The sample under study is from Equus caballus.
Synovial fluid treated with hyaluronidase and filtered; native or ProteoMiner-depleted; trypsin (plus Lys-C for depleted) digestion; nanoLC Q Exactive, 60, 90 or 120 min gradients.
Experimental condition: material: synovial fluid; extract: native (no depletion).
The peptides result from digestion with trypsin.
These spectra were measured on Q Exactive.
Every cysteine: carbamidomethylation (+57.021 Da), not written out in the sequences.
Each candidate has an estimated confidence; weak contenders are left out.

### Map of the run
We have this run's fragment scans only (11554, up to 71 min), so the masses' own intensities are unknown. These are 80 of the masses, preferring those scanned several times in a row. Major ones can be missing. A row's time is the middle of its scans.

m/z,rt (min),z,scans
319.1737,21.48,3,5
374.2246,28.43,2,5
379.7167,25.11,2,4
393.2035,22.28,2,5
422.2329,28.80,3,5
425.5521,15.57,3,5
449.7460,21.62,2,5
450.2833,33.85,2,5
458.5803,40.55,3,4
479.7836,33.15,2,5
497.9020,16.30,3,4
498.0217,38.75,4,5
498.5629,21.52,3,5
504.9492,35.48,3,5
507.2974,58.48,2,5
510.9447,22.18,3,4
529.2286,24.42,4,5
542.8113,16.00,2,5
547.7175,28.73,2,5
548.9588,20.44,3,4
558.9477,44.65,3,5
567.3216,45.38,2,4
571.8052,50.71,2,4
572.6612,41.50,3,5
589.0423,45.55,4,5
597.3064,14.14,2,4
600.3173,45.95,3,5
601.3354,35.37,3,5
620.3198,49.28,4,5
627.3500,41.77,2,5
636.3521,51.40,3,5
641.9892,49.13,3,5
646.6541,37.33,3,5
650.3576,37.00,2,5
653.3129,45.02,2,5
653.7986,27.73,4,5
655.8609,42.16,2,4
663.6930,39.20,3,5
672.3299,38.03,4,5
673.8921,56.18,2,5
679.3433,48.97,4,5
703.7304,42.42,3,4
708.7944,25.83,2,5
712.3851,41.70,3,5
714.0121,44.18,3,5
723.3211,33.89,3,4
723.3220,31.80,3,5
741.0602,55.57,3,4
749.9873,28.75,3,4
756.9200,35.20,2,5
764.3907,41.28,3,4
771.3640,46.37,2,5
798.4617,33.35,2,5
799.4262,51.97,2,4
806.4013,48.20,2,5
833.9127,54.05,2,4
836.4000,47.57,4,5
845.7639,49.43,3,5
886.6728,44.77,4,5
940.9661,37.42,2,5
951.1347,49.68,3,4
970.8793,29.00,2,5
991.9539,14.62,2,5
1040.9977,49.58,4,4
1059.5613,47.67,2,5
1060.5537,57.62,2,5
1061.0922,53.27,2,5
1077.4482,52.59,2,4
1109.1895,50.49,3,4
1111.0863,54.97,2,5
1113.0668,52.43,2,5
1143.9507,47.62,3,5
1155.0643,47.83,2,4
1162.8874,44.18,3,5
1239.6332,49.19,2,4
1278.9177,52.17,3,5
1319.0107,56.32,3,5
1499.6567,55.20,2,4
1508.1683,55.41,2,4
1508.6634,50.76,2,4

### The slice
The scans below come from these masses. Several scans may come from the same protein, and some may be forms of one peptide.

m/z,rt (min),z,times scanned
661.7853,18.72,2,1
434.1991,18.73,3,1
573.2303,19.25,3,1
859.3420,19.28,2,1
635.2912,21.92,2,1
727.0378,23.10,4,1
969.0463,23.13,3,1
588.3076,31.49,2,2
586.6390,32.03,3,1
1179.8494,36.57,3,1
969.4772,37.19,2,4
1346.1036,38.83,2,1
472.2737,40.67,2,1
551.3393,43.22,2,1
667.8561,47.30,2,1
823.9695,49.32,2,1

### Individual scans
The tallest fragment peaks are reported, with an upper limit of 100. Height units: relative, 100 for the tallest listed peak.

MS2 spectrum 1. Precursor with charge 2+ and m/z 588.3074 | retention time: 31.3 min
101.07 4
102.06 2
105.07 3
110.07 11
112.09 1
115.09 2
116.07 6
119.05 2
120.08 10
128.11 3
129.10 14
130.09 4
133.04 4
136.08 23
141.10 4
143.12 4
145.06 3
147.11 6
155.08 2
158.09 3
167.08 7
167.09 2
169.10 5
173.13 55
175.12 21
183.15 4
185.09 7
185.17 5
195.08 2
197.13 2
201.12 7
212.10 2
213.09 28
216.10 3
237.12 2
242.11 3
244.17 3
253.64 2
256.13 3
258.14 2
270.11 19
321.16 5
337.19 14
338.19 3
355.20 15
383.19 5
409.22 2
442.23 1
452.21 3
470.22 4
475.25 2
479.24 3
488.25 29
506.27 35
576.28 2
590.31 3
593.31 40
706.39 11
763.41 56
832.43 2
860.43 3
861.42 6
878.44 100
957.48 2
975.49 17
Labelled peaks: none
Interpretation: not identified

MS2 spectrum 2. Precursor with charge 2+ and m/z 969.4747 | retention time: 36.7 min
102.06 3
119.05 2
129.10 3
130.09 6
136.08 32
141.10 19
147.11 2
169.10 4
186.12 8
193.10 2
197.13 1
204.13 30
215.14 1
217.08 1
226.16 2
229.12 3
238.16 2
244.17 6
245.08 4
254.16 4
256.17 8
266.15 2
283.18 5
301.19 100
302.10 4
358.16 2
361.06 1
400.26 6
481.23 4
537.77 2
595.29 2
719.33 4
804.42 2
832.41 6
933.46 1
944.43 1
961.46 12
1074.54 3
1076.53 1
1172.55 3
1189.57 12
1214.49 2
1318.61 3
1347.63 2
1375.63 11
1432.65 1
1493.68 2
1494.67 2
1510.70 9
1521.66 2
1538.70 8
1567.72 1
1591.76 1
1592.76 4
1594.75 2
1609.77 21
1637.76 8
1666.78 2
Labelled peaks: 147.11 = y(1), 204.13 = y(2), 1609.77 = y(16), 1666.78 = y(17), 1432.65 = b(15), 129.10 = y(1)-H2O, 130.09 = y(1)-NH3, 186.12 = y(2)-H2O, 1076.53 = y(11)-H2O, 1591.76 = y(16)-H2O, 1592.76 = y(16)-NH3, 244.17 = a(3), 102.06 = imm E
Interpretation: ASLGSLEGEAEAETSSSKGK (speculative, 30%) or another sequence or form (fair, 70%)

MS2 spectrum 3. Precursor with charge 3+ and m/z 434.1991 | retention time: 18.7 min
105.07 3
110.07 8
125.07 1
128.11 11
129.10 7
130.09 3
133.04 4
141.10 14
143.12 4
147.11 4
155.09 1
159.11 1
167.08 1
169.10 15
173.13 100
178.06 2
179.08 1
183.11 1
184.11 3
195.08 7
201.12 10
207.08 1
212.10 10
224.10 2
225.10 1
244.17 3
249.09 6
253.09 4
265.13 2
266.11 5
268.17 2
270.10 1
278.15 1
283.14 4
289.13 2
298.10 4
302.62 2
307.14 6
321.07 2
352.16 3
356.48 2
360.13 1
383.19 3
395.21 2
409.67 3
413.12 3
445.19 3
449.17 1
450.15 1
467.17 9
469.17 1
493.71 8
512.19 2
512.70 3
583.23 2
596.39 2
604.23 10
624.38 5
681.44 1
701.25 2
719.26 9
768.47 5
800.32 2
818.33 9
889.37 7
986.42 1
Labelled peaks: 147.11 = y(1), 307.14 = y(2), 467.17 = y(3), 604.23 = y(4), 302.62 = y(4)++, 719.26 = y(5), 360.13 = y(5)++, 818.33 = y(6), 409.67 = y(6)++, 889.37 = y(7), 445.19 = y(7)++, 986.42 = y(8), 493.71 = y(8)++, 201.12 = b(2), 129.10 = y(1)-H2O, 130.09 = y(1)-NH3, 289.13 = y(2)-H2O, 449.17 = y(3)-H2O, 450.15 = y(3)-NH3, 701.25 = y(5)-H2O, 800.32 = y(6)-H2O, 183.11 = b(2)-H2O, 173.13 = a(2), 141.10 = internal PA-CO, 169.10 = internal PA, 184.11 = internal NP-CO, 212.10 = internal NP, 225.10 = internal DH-CO, 253.09 = internal DH, 268.17 = internal PAV, 270.10 = internal HC-CO, 283.14 = internal NPA, 298.10 = internal HC, 321.07 = internal CC, 352.16 = internal VDH, 383.19 = internal PAVD, 413.12 = internal DHC, 512.19 = internal VDHC, 110.07 = imm H, 133.04 = imm C(cam)
Interpretation: SINPAVDHCCK (firm, 99%)

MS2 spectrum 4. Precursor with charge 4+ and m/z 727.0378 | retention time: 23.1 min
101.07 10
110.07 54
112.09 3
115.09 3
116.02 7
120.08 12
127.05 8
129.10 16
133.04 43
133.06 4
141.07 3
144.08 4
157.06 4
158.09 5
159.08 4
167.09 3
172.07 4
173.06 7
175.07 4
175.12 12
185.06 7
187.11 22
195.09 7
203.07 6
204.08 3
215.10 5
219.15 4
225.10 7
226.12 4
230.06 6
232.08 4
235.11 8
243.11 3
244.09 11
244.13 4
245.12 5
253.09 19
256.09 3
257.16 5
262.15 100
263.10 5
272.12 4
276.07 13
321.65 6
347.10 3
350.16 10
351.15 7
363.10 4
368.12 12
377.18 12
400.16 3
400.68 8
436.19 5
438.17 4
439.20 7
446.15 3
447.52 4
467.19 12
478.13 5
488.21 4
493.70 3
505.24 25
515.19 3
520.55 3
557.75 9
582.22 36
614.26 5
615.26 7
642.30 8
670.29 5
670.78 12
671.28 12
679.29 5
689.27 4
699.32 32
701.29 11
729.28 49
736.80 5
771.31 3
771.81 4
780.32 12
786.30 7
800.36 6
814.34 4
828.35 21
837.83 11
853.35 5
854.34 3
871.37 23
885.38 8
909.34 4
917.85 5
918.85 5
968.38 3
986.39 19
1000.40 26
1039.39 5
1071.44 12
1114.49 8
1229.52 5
Labelled peaks: 175.12 = y(1), 262.15 = y(2), 377.18 = y(3), 505.24 = y(4), 642.30 = y(5), 321.65 = y(5)++, 699.32 = y(6), 350.16 = y(6)++, 814.34 = y(7), 871.37 = y(8), 436.19 = y(8)++, 986.39 = y(9), 493.70 = y(9)++, 1114.49 = y(10), 557.75 = y(10)++, 1229.52 = y(11), 615.26 = y(11)++, 679.29 = y(12)++, 736.80 = y(13)++, 780.32 = y(14)++, 520.55 = y(14)+++, 837.83 = y(15)++, 917.85 = y(16)++, 1039.39 = y(19)++, 215.10 = b(2), 467.19 = b(4), 582.22 = b(5), 729.28 = b(6), 828.35 = b(7), 885.38 = b(8), 1000.40 = b(9), 1071.44 = b(10), 158.09 = y(1)-NH3, 245.12 = y(2)-NH3, 488.21 = y(4)-NH3, 853.35 = y(8)-H2O, 854.34 = y(8)-NH3, 968.38 = y(9)-H2O, 670.29 = y(12)-H2O++, 670.78 = y(12)-NH3++, 771.31 = y(14)-H2O++, 771.81 = y(14)-NH3++, 909.34 = y(16)-NH3++, 187.11 = a(2), 439.20 = a(4), 701.29 = a(6), 800.36 = a(7), 167.09 = internal GH-CO, 173.06 = internal GD, 175.07 = internal DS-CO, 185.06 = internal DS-H2O, 195.09 = internal GH, 203.07 = internal DS, 204.08 = internal AC-CO, 225.10 = internal DH-CO, 232.08 = internal AC, 235.11 = internal DF-CO, 244.09 = internal DQ, 244.13 = internal DK, 253.09 = internal DH, 263.10 = internal DF, 272.12 = internal VGD, 276.07 = internal CD, 347.10 = internal DAC, 363.10 = internal CDS, 368.12 = internal DHD, 400.16 = internal HDF, 438.17 = internal DGHQ, 446.15 = internal DSDQ, 478.13 = internal CDSD, 515.19 = internal DHDF, 101.07 = imm Q, 110.07 = imm H, 112.09 = imm R-NH3, 120.08 = imm F, 133.04 = imm C(cam), 671.28 = y(12)-NH3++ isotope
Interpretation: DVDHDFVGDACDSDQDKDGDGHQDSR (firm, 99%)

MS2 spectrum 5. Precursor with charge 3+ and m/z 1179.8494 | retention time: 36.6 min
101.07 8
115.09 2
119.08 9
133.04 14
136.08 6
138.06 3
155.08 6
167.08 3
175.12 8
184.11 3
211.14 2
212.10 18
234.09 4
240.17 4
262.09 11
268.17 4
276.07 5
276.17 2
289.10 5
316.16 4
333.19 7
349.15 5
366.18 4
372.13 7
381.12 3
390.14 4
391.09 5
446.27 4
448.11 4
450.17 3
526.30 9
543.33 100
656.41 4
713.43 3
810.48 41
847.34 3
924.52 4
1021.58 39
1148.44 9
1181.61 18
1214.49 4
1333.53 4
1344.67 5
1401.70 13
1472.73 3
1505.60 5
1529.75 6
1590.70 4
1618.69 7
Labelled peaks: 175.12 = y(1), 276.17 = y(2), 333.19 = y(3), 446.27 = y(4), 543.33 = y(5), 656.41 = y(6), 713.43 = y(7), 810.48 = y(8), 924.52 = y(9), 1021.58 = y(10), 1181.61 = y(11), 1344.67 = y(12), 1401.70 = y(13), 1472.73 = y(14), 1529.75 = y(15), 262.09 = b(2), 390.14 = b(3), 847.34 = b(7), 1148.44 = b(9), 1333.53 = b(11), 1505.60 = b(13), 1618.69 = b(14), 316.16 = y(3)-NH3, 526.30 = y(5)-NH3, 372.13 = b(3)-H2O, 234.09 = a(2), 1590.70 = a(14), 155.08 = internal PG, 184.11 = internal PN-CO, 211.14 = internal IP, 212.10 = internal PN, 268.17 = internal PGI, 276.07 = internal CD, 289.10 = internal CQ, 349.15 = internal GAGY, 366.18 = internal PNPG, 381.12 = internal GYC, 391.09 = internal CDD, 448.11 = internal CDDG, 101.07 = imm Q, 133.04 = imm C(cam), 136.08 = imm Y
Interpretation: TCQEN(deam)GRWDGQTAICDDGAGYCPNPGIPLGTR (good, 95%)

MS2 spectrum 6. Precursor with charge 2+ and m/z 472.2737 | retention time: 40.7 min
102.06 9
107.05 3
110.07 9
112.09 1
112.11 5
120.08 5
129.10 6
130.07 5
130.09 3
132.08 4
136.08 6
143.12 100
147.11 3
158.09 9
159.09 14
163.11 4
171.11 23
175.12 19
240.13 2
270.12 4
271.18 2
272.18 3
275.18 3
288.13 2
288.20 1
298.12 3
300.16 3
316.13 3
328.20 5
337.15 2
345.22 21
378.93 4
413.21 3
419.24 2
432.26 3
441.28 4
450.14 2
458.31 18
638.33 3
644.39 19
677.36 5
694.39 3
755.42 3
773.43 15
Labelled peaks: 288.20 = y(2), 345.22 = y(3), 458.31 = y(4), 644.39 = y(5), 773.43 = y(6), 171.11 = b(2), 300.16 = b(3), 271.18 = y(2)-NH3, 328.20 = y(3)-NH3, 441.28 = y(4)-NH3, 755.42 = y(6)-H2O, 638.33 = b(6)-H2O, 143.12 = a(2), 288.13 = internal EW-CO, 298.12 = internal EW-H2O, 316.13 = internal EW, 102.06 = imm E, 112.09 = imm R-NH3, 159.09 = imm W
Interpretation: GLEWIGRI (firm, 99%)

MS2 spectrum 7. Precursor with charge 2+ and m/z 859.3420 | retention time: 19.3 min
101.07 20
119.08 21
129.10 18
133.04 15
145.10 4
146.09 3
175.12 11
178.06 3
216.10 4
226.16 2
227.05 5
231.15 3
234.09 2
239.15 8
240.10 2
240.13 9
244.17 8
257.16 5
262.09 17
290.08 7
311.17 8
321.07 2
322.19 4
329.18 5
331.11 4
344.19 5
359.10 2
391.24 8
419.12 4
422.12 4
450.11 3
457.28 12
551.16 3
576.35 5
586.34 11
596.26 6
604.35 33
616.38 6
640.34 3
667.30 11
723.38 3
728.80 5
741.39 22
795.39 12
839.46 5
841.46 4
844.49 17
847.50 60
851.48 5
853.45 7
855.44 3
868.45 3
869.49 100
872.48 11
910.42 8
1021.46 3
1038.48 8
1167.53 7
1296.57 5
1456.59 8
Labelled peaks: 175.12 = y(1), 322.19 = y(2), 596.26 = y(4), 667.30 = y(5), 795.39 = y(6), 910.42 = y(7), 1038.48 = y(8), 1167.53 = y(9), 1296.57 = y(10), 1456.59 = y(11), 728.80 = y(11)++, 262.09 = b(2), 422.12 = b(3), 551.16 = b(4), 1021.46 = y(8)-NH3, 234.09 = a(2), 101.07 = imm Q, 133.04 = imm C(cam)
Interpretation: TCCEEQDKANCFR (firm, 99%)

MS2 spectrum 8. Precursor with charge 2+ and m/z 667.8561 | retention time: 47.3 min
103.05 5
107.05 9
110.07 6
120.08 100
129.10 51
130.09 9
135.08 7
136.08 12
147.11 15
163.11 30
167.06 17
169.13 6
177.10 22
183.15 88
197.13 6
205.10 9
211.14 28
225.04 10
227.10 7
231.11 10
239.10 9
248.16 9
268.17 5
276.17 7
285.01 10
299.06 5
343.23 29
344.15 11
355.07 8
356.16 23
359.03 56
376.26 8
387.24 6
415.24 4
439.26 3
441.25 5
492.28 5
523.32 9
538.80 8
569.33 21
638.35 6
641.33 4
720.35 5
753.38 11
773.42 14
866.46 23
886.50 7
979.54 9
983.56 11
Labelled peaks: 147.11 = y(1), 248.16 = y(2), 376.26 = y(3), 523.32 = y(4), 638.35 = y(5), 753.38 = y(6), 866.46 = y(7), 979.54 = y(8), 538.80 = y(9)++, 356.16 = b(3), 129.10 = y(1)-H2O, 130.09 = y(1)-NH3, 231.11 = a(2), 344.15 = internal LDD, 439.26 = internal PILD, 120.08 = imm F
Interpretation: (pyro)-QFPILDDFKTK (firm, 99%)
Probably mixed in: GFFPLGFPEPVK (2+, m/z 667.86): 205.10 = b(2), 343.23 = y(3), 569.33 = y(5), 773.42 = y(7), 886.50 = y(8), 983.56 = y(9)

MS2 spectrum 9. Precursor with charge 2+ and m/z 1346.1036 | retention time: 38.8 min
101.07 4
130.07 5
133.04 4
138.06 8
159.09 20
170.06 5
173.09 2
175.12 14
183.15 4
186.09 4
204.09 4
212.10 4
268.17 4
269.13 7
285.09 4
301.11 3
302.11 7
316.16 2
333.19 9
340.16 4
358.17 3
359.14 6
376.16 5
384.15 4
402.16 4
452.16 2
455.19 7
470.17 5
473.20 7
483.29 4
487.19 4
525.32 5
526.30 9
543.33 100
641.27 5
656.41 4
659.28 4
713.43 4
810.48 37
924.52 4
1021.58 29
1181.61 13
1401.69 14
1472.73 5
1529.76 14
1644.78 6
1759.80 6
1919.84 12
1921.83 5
Compared with scan 5, the neutral mass is about 846.33 Da lighter. The peaks in common include scan 5's y(7), y(8), y(9), y(10), y(11), y(13), y(14) and y(15). Shifted by that mass: that scan's b(9) to 302.11 (b(2) here), b(11) to 487.19 (b(4) here), b(13) to 659.28 (b(6) here).
Labelled peaks: 175.12 = y(1), 333.19 = y(3), 543.33 = y(5), 656.41 = y(6), 713.43 = y(7), 810.48 = y(8), 924.52 = y(9), 1021.58 = y(10), 1181.61 = y(11), 1401.69 = y(13), 1472.73 = y(14), 1529.76 = y(15), 1644.78 = y(16), 1759.80 = y(17), 1919.84 = y(18), 302.11 = b(2), 359.14 = b(3), 487.19 = b(4), 659.28 = b(6), 316.16 = y(3)-NH3, 525.32 = y(5)-H2O, 526.30 = y(5)-NH3, 470.17 = b(4)-NH3, 641.27 = b(6)-H2O, 173.09 = internal TA, 186.09 = internal GQ, 212.10 = internal PN, 268.17 = internal PGI, 269.13 = internal NPG, 301.11 = internal DGQ, 358.17 = internal GQTA, 402.16 = internal DGQT, 452.16 = internal AGYC, 101.07 = imm Q, 133.04 = imm C(cam), 159.09 = imm W
Interpretation: WDGQTAICDDGAGYCPNPGIPLGTR (firm, 99%)

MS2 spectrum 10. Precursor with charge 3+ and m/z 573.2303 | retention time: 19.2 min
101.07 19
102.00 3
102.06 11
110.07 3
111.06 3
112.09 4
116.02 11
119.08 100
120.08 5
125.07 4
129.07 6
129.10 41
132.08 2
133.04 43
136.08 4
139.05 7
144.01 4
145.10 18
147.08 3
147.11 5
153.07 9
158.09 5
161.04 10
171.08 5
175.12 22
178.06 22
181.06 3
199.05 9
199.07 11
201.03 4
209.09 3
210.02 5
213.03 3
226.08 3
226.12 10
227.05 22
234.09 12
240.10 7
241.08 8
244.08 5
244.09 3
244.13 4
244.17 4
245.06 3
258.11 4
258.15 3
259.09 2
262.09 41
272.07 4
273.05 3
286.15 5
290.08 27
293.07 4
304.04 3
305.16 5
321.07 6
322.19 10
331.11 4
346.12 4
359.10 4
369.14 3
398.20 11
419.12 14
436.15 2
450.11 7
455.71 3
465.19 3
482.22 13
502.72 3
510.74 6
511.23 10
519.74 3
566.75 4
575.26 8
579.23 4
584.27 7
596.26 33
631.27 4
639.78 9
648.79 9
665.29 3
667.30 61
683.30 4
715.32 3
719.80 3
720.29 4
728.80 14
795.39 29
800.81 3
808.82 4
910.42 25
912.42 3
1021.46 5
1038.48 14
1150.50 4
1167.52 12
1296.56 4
Same neutral mass as scan 7, in a different charge state and at about the same time. Shared peaks include scan 7's y(4), y(5), y(6), y(7), y(8), y(9), y(10) and y(11)++.
Labelled peaks: 175.12 = y(1), 322.19 = y(2), 482.22 = y(3), 596.26 = y(4), 667.30 = y(5), 795.39 = y(6), 398.20 = y(6)++, 910.42 = y(7), 455.71 = y(7)++, 1038.48 = y(8), 519.74 = y(8)++, 1167.52 = y(9), 584.27 = y(9)++, 1296.56 = y(10), 648.79 = y(10)++, 728.80 = y(11)++, 808.82 = y(12)++, 262.09 = b(2), 158.09 = y(1)-NH3, 305.16 = y(2)-NH3, 465.19 = y(3)-NH3, 579.23 = y(4)-NH3, 1021.46 = y(8)-NH3, 510.74 = y(8)-H2O++, 511.23 = y(8)-NH3++, 1150.50 = y(9)-NH3, 575.26 = y(9)-H2O++, 639.78 = y(10)-H2O++, 719.80 = y(11)-H2O++, 720.29 = y(11)-NH3++, 244.08 = b(2)-H2O, 234.09 = a(2), 240.10 = internal EQ-H2O, 241.08 = internal EE-H2O, 244.09 = internal QD, 244.13 = internal DK, 258.11 = internal EQ, 259.09 = internal EE, 272.07 = internal CE-H2O, 290.08 = internal CE, 293.07 = internal CC-CO, 321.07 = internal CC, 346.12 = internal ANC, 419.12 = internal CEE, 450.11 = internal CCE, 101.07 = imm Q, 102.06 = imm E, 112.09 = imm R-NH3, 120.08 = imm F, 133.04 = imm C(cam)
Interpretation: TCCEEQDKANCFR (firm, 99%)

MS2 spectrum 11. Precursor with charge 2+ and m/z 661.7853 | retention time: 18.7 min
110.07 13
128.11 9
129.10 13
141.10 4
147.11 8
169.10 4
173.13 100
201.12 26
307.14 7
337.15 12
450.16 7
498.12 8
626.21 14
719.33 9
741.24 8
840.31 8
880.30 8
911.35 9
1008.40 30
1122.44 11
Against scan 3, the neutral mass is about 21.98 Da heavier. Shared peaks include that scan's b(2), y(1) and y(2). Shifted by that mass: that scan's y(5) to 741.24, y(6) to 840.31, y(7) to 911.35, y(8) to 1008.40.
Labelled peaks: 147.11 = y(1), 307.14 = y(2), 741.24 = y(5), 840.31 = y(6), 911.35 = y(7), 1008.40 = y(8), 1122.44 = y(9), 201.12 = b(2), 719.33 = b(7), 129.10 = y(1)-H2O, 173.13 = a(2), 141.10 = internal PA-CO, 169.10 = internal PA, 110.07 = imm H
Interpretation: SINPAVDHCCK with a sodium ion in place of a proton (+21.982 Da) (unlocalised) (good, 90%)

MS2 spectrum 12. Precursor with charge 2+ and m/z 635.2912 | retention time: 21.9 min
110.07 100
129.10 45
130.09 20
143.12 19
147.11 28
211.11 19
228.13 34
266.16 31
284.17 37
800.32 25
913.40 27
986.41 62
Labelled peaks: 147.11 = y(1), 284.17 = y(2), 800.32 = y(6), 913.40 = y(7), 228.13 = b(2), 986.41 = b(8), 129.10 = y(1)-H2O, 130.09 = y(1)-NH3, 266.16 = y(2)-H2O, 211.11 = b(2)-NH3, 110.07 = imm H
Interpretation: LNEISYEDHK + a sodium ion in place of a proton (+21.982 Da) (site open) (good, 90%)

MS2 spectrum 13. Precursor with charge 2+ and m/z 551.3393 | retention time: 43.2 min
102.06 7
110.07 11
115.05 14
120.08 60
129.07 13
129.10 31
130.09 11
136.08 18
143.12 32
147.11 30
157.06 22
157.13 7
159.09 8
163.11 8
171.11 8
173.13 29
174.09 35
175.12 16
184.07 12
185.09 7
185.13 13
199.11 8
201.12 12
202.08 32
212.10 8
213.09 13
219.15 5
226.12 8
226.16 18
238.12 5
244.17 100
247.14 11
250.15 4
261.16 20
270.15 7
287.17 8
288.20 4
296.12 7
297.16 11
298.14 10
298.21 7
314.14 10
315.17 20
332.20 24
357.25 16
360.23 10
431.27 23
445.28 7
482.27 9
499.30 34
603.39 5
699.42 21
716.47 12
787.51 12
Labelled peaks: 147.11 = y(1), 244.17 = y(2), 357.25 = y(3), 603.39 = y(5), 716.47 = y(6), 787.51 = y(7), 202.08 = b(2), 315.17 = b(3), 129.10 = y(1)-H2O, 130.09 = y(1)-NH3, 226.16 = y(2)-H2O, 184.07 = b(2)-H2O, 297.16 = b(3)-H2O, 298.14 = b(3)-NH3, 174.09 = a(2), 287.17 = a(3), 157.13 = internal LA-CO, 173.13 = internal SL-CO, 185.13 = internal LA, 201.12 = internal SL, 219.15 = internal FV-CO, 247.14 = internal FV, 261.16 = internal LF, 298.21 = internal LAL, 332.20 = internal ALF, 360.23 = internal LFV, 431.27 = internal ALFV, 445.28 = internal LALF, 120.08 = imm F
Interpretation: NSLALFVLPK (firm, 99%)

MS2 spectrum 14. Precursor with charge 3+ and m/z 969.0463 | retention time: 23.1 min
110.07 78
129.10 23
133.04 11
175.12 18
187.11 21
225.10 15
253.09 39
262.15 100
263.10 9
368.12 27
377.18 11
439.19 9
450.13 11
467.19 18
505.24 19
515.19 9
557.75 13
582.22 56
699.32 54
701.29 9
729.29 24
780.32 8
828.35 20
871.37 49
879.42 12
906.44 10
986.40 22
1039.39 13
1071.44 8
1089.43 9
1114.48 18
Same neutral mass as scan 4, in a different charge state and at about the same time. Recurring here: that scan's y(4), y(6), y(8), y(9), y(10), y(10)++, y(14)++ and y(19)++.
Labelled peaks: 175.12 = y(1), 262.15 = y(2), 377.18 = y(3), 505.24 = y(4), 699.32 = y(6), 871.37 = y(8), 986.40 = y(9), 1114.48 = y(10), 557.75 = y(10)++, 780.32 = y(14)++, 1039.39 = y(19)++, 467.19 = b(4), 582.22 = b(5), 729.29 = b(6), 828.35 = b(7), 1071.44 = b(10), 187.11 = a(2), 439.19 = a(4), 701.29 = a(6), 225.10 = internal DH-CO, 253.09 = internal DH, 263.10 = internal DF, 368.12 = internal DHD, 515.19 = internal DHDF, 110.07 = imm H, 133.04 = imm C(cam)
Interpretation: DVDHDFVGDACDSDQDKDGDGHQDSR (firm, 99%)

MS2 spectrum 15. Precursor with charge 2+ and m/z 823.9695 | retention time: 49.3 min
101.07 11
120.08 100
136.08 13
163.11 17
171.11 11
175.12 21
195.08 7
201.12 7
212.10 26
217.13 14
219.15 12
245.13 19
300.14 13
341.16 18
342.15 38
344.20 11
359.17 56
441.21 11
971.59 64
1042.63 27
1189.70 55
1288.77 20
Labelled peaks: 175.12 = y(1), 971.59 = y(9), 1042.63 = y(10), 1189.70 = y(11), 1288.77 = y(12), 212.10 = b(2), 359.17 = b(3), 195.08 = b(2)-NH3, 341.16 = b(3)-H2O, 342.15 = b(3)-NH3, 441.21 = b(4)-NH3, 171.11 = internal VA, 201.12 = internal TV, 217.13 = internal PF-CO, 245.13 = internal PF, 344.20 = internal PFV, 120.08 = imm F
Interpretation: NPFVFAPTLLTVATR (good, 90%)

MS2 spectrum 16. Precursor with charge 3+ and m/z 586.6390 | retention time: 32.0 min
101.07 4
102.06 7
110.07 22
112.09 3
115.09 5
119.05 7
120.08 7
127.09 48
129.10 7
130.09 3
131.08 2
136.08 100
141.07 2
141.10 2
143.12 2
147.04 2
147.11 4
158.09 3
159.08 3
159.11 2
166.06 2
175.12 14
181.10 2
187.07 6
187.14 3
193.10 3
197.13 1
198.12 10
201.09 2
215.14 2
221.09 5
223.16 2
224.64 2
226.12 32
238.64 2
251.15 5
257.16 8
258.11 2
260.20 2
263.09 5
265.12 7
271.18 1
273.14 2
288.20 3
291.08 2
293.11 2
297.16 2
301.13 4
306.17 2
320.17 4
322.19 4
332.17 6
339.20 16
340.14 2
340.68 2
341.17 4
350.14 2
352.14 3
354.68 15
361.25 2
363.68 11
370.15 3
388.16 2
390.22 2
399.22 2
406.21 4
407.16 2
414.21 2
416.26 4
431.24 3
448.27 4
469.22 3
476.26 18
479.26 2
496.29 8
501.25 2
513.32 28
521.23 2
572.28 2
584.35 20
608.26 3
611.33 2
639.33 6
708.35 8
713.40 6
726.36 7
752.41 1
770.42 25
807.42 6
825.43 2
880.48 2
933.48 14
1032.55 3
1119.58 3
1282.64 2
Labelled peaks: none
Interpretation: none found

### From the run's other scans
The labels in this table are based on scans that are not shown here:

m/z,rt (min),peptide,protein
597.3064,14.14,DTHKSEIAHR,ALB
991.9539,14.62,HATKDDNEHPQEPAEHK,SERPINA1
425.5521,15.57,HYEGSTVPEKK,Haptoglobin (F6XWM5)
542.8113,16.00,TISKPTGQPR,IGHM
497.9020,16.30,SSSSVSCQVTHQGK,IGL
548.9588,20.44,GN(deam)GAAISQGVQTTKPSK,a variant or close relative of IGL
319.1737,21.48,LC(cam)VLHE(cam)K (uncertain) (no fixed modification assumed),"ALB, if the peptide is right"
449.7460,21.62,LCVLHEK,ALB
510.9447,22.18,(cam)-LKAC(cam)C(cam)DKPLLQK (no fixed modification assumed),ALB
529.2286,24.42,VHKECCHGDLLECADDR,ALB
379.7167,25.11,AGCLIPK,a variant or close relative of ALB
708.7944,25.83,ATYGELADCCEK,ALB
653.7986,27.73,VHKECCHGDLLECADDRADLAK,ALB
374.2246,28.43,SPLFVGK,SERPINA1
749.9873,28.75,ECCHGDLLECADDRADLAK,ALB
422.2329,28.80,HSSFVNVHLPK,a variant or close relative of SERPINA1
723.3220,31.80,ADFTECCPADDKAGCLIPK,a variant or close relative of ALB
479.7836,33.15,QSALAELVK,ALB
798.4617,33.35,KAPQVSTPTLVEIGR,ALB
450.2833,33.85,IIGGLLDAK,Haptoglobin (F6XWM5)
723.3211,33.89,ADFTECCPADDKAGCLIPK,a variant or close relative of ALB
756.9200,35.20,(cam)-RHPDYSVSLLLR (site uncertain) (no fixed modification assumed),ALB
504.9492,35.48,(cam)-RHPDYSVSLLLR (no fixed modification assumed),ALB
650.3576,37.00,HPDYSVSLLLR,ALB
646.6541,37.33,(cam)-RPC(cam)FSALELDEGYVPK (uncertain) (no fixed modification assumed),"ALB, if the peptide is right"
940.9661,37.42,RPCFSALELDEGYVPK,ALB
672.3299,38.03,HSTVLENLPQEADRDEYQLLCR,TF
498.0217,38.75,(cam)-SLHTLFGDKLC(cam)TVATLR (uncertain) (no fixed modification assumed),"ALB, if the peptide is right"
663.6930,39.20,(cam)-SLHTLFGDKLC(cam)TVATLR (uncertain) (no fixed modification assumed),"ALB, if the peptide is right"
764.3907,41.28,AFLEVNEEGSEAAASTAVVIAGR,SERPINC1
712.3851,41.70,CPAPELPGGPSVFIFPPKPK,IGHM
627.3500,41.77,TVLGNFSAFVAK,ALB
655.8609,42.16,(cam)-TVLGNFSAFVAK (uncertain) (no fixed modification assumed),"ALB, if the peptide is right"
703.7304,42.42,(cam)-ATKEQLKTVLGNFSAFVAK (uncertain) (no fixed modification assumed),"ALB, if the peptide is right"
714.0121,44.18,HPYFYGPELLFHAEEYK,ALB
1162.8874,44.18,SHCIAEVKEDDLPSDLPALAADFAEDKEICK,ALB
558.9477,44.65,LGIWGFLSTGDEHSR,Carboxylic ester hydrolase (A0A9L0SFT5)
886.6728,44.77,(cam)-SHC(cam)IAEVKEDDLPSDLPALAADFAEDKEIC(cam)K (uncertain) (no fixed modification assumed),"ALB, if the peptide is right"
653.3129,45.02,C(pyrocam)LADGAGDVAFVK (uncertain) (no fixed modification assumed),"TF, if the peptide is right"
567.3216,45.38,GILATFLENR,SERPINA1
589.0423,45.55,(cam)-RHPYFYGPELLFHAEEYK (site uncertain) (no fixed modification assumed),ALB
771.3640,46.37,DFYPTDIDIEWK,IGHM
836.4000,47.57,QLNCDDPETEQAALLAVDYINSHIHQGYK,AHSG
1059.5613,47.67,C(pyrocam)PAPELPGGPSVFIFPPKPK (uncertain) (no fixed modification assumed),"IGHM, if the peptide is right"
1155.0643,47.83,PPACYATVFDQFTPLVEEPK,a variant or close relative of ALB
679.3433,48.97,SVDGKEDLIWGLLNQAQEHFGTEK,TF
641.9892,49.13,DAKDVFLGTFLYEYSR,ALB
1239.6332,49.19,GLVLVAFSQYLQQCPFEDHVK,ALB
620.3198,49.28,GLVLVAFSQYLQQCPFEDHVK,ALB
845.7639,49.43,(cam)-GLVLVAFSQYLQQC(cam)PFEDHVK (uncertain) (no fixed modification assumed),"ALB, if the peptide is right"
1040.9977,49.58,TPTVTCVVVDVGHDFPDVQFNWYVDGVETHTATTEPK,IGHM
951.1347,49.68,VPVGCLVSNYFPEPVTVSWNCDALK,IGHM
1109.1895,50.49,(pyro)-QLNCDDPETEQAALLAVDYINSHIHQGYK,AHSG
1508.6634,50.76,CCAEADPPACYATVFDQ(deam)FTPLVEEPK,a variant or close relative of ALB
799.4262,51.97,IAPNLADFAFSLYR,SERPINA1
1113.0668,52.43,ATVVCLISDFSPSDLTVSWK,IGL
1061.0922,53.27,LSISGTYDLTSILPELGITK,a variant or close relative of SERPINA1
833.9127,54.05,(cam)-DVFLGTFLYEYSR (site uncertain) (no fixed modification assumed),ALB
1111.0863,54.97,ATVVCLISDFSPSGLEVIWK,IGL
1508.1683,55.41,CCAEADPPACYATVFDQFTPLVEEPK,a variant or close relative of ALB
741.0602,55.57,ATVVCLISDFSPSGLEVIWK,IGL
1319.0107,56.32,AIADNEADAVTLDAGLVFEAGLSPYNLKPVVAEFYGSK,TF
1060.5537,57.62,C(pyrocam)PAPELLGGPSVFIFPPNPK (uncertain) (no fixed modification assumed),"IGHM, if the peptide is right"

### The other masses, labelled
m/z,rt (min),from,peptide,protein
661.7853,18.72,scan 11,"SINPAVDHCCK plus a sodium ion in place of a proton (+21.982 Da), site not determined",AFM
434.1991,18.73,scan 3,SINPAVDHCCK,AFM
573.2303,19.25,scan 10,TCCEEQDKANCFR,AFM
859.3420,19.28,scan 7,TCCEEQDKANCFR,AFM
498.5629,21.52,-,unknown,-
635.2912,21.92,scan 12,"LNEISYEDHK, carrying a sodium ion in place of a proton (+21.982 Da) at an undetermined site",CFB
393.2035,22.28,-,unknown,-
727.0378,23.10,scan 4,DVDHDFVGDACDSDQDKDGDGHQDSR,COMP
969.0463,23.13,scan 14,DVDHDFVGDACDSDQDKDGDGHQDSR,COMP
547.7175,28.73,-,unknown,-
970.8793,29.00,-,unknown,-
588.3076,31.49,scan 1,unknown,-
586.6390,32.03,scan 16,unknown,-
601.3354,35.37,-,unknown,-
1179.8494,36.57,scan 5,TCQEN(deam)GRWDGQTAICDDGAGYCPNPGIPLGTR,CFB
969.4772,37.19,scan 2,ASLGSLEGEAEAETSSSKGK (only a guess),-
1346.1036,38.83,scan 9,WDGQTAICDDGAGYCPNPGIPLGTR,CFB
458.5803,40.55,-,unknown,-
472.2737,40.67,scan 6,GLEWIGRI,-
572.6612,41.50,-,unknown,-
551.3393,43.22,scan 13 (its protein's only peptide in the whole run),NSLALFVLPK,SERPINA7 (rests on one peptide)
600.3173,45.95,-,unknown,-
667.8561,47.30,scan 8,(pyro)-QFPILDDFKTK,SERPIND1
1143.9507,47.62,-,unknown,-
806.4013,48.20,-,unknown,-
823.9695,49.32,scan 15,NPFVFAPTLLTVATR,AFM
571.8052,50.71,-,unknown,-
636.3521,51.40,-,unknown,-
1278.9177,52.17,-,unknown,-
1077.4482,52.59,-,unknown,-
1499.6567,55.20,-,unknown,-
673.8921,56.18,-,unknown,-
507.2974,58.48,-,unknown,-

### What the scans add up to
- Scans 3, 7, 10, 11 and 15: 3 peptides of Afamin (AFM, F7B3I5). These scans cover residues 170-184, 191-203 and 490-500 of its 604 residues.
- Scans 5, 9 and 12: 3 peptides of Complement factor B (CFB, A0A3Q2IDD2). These scans cover residues 144-175 and 339-348 of its 768 residues.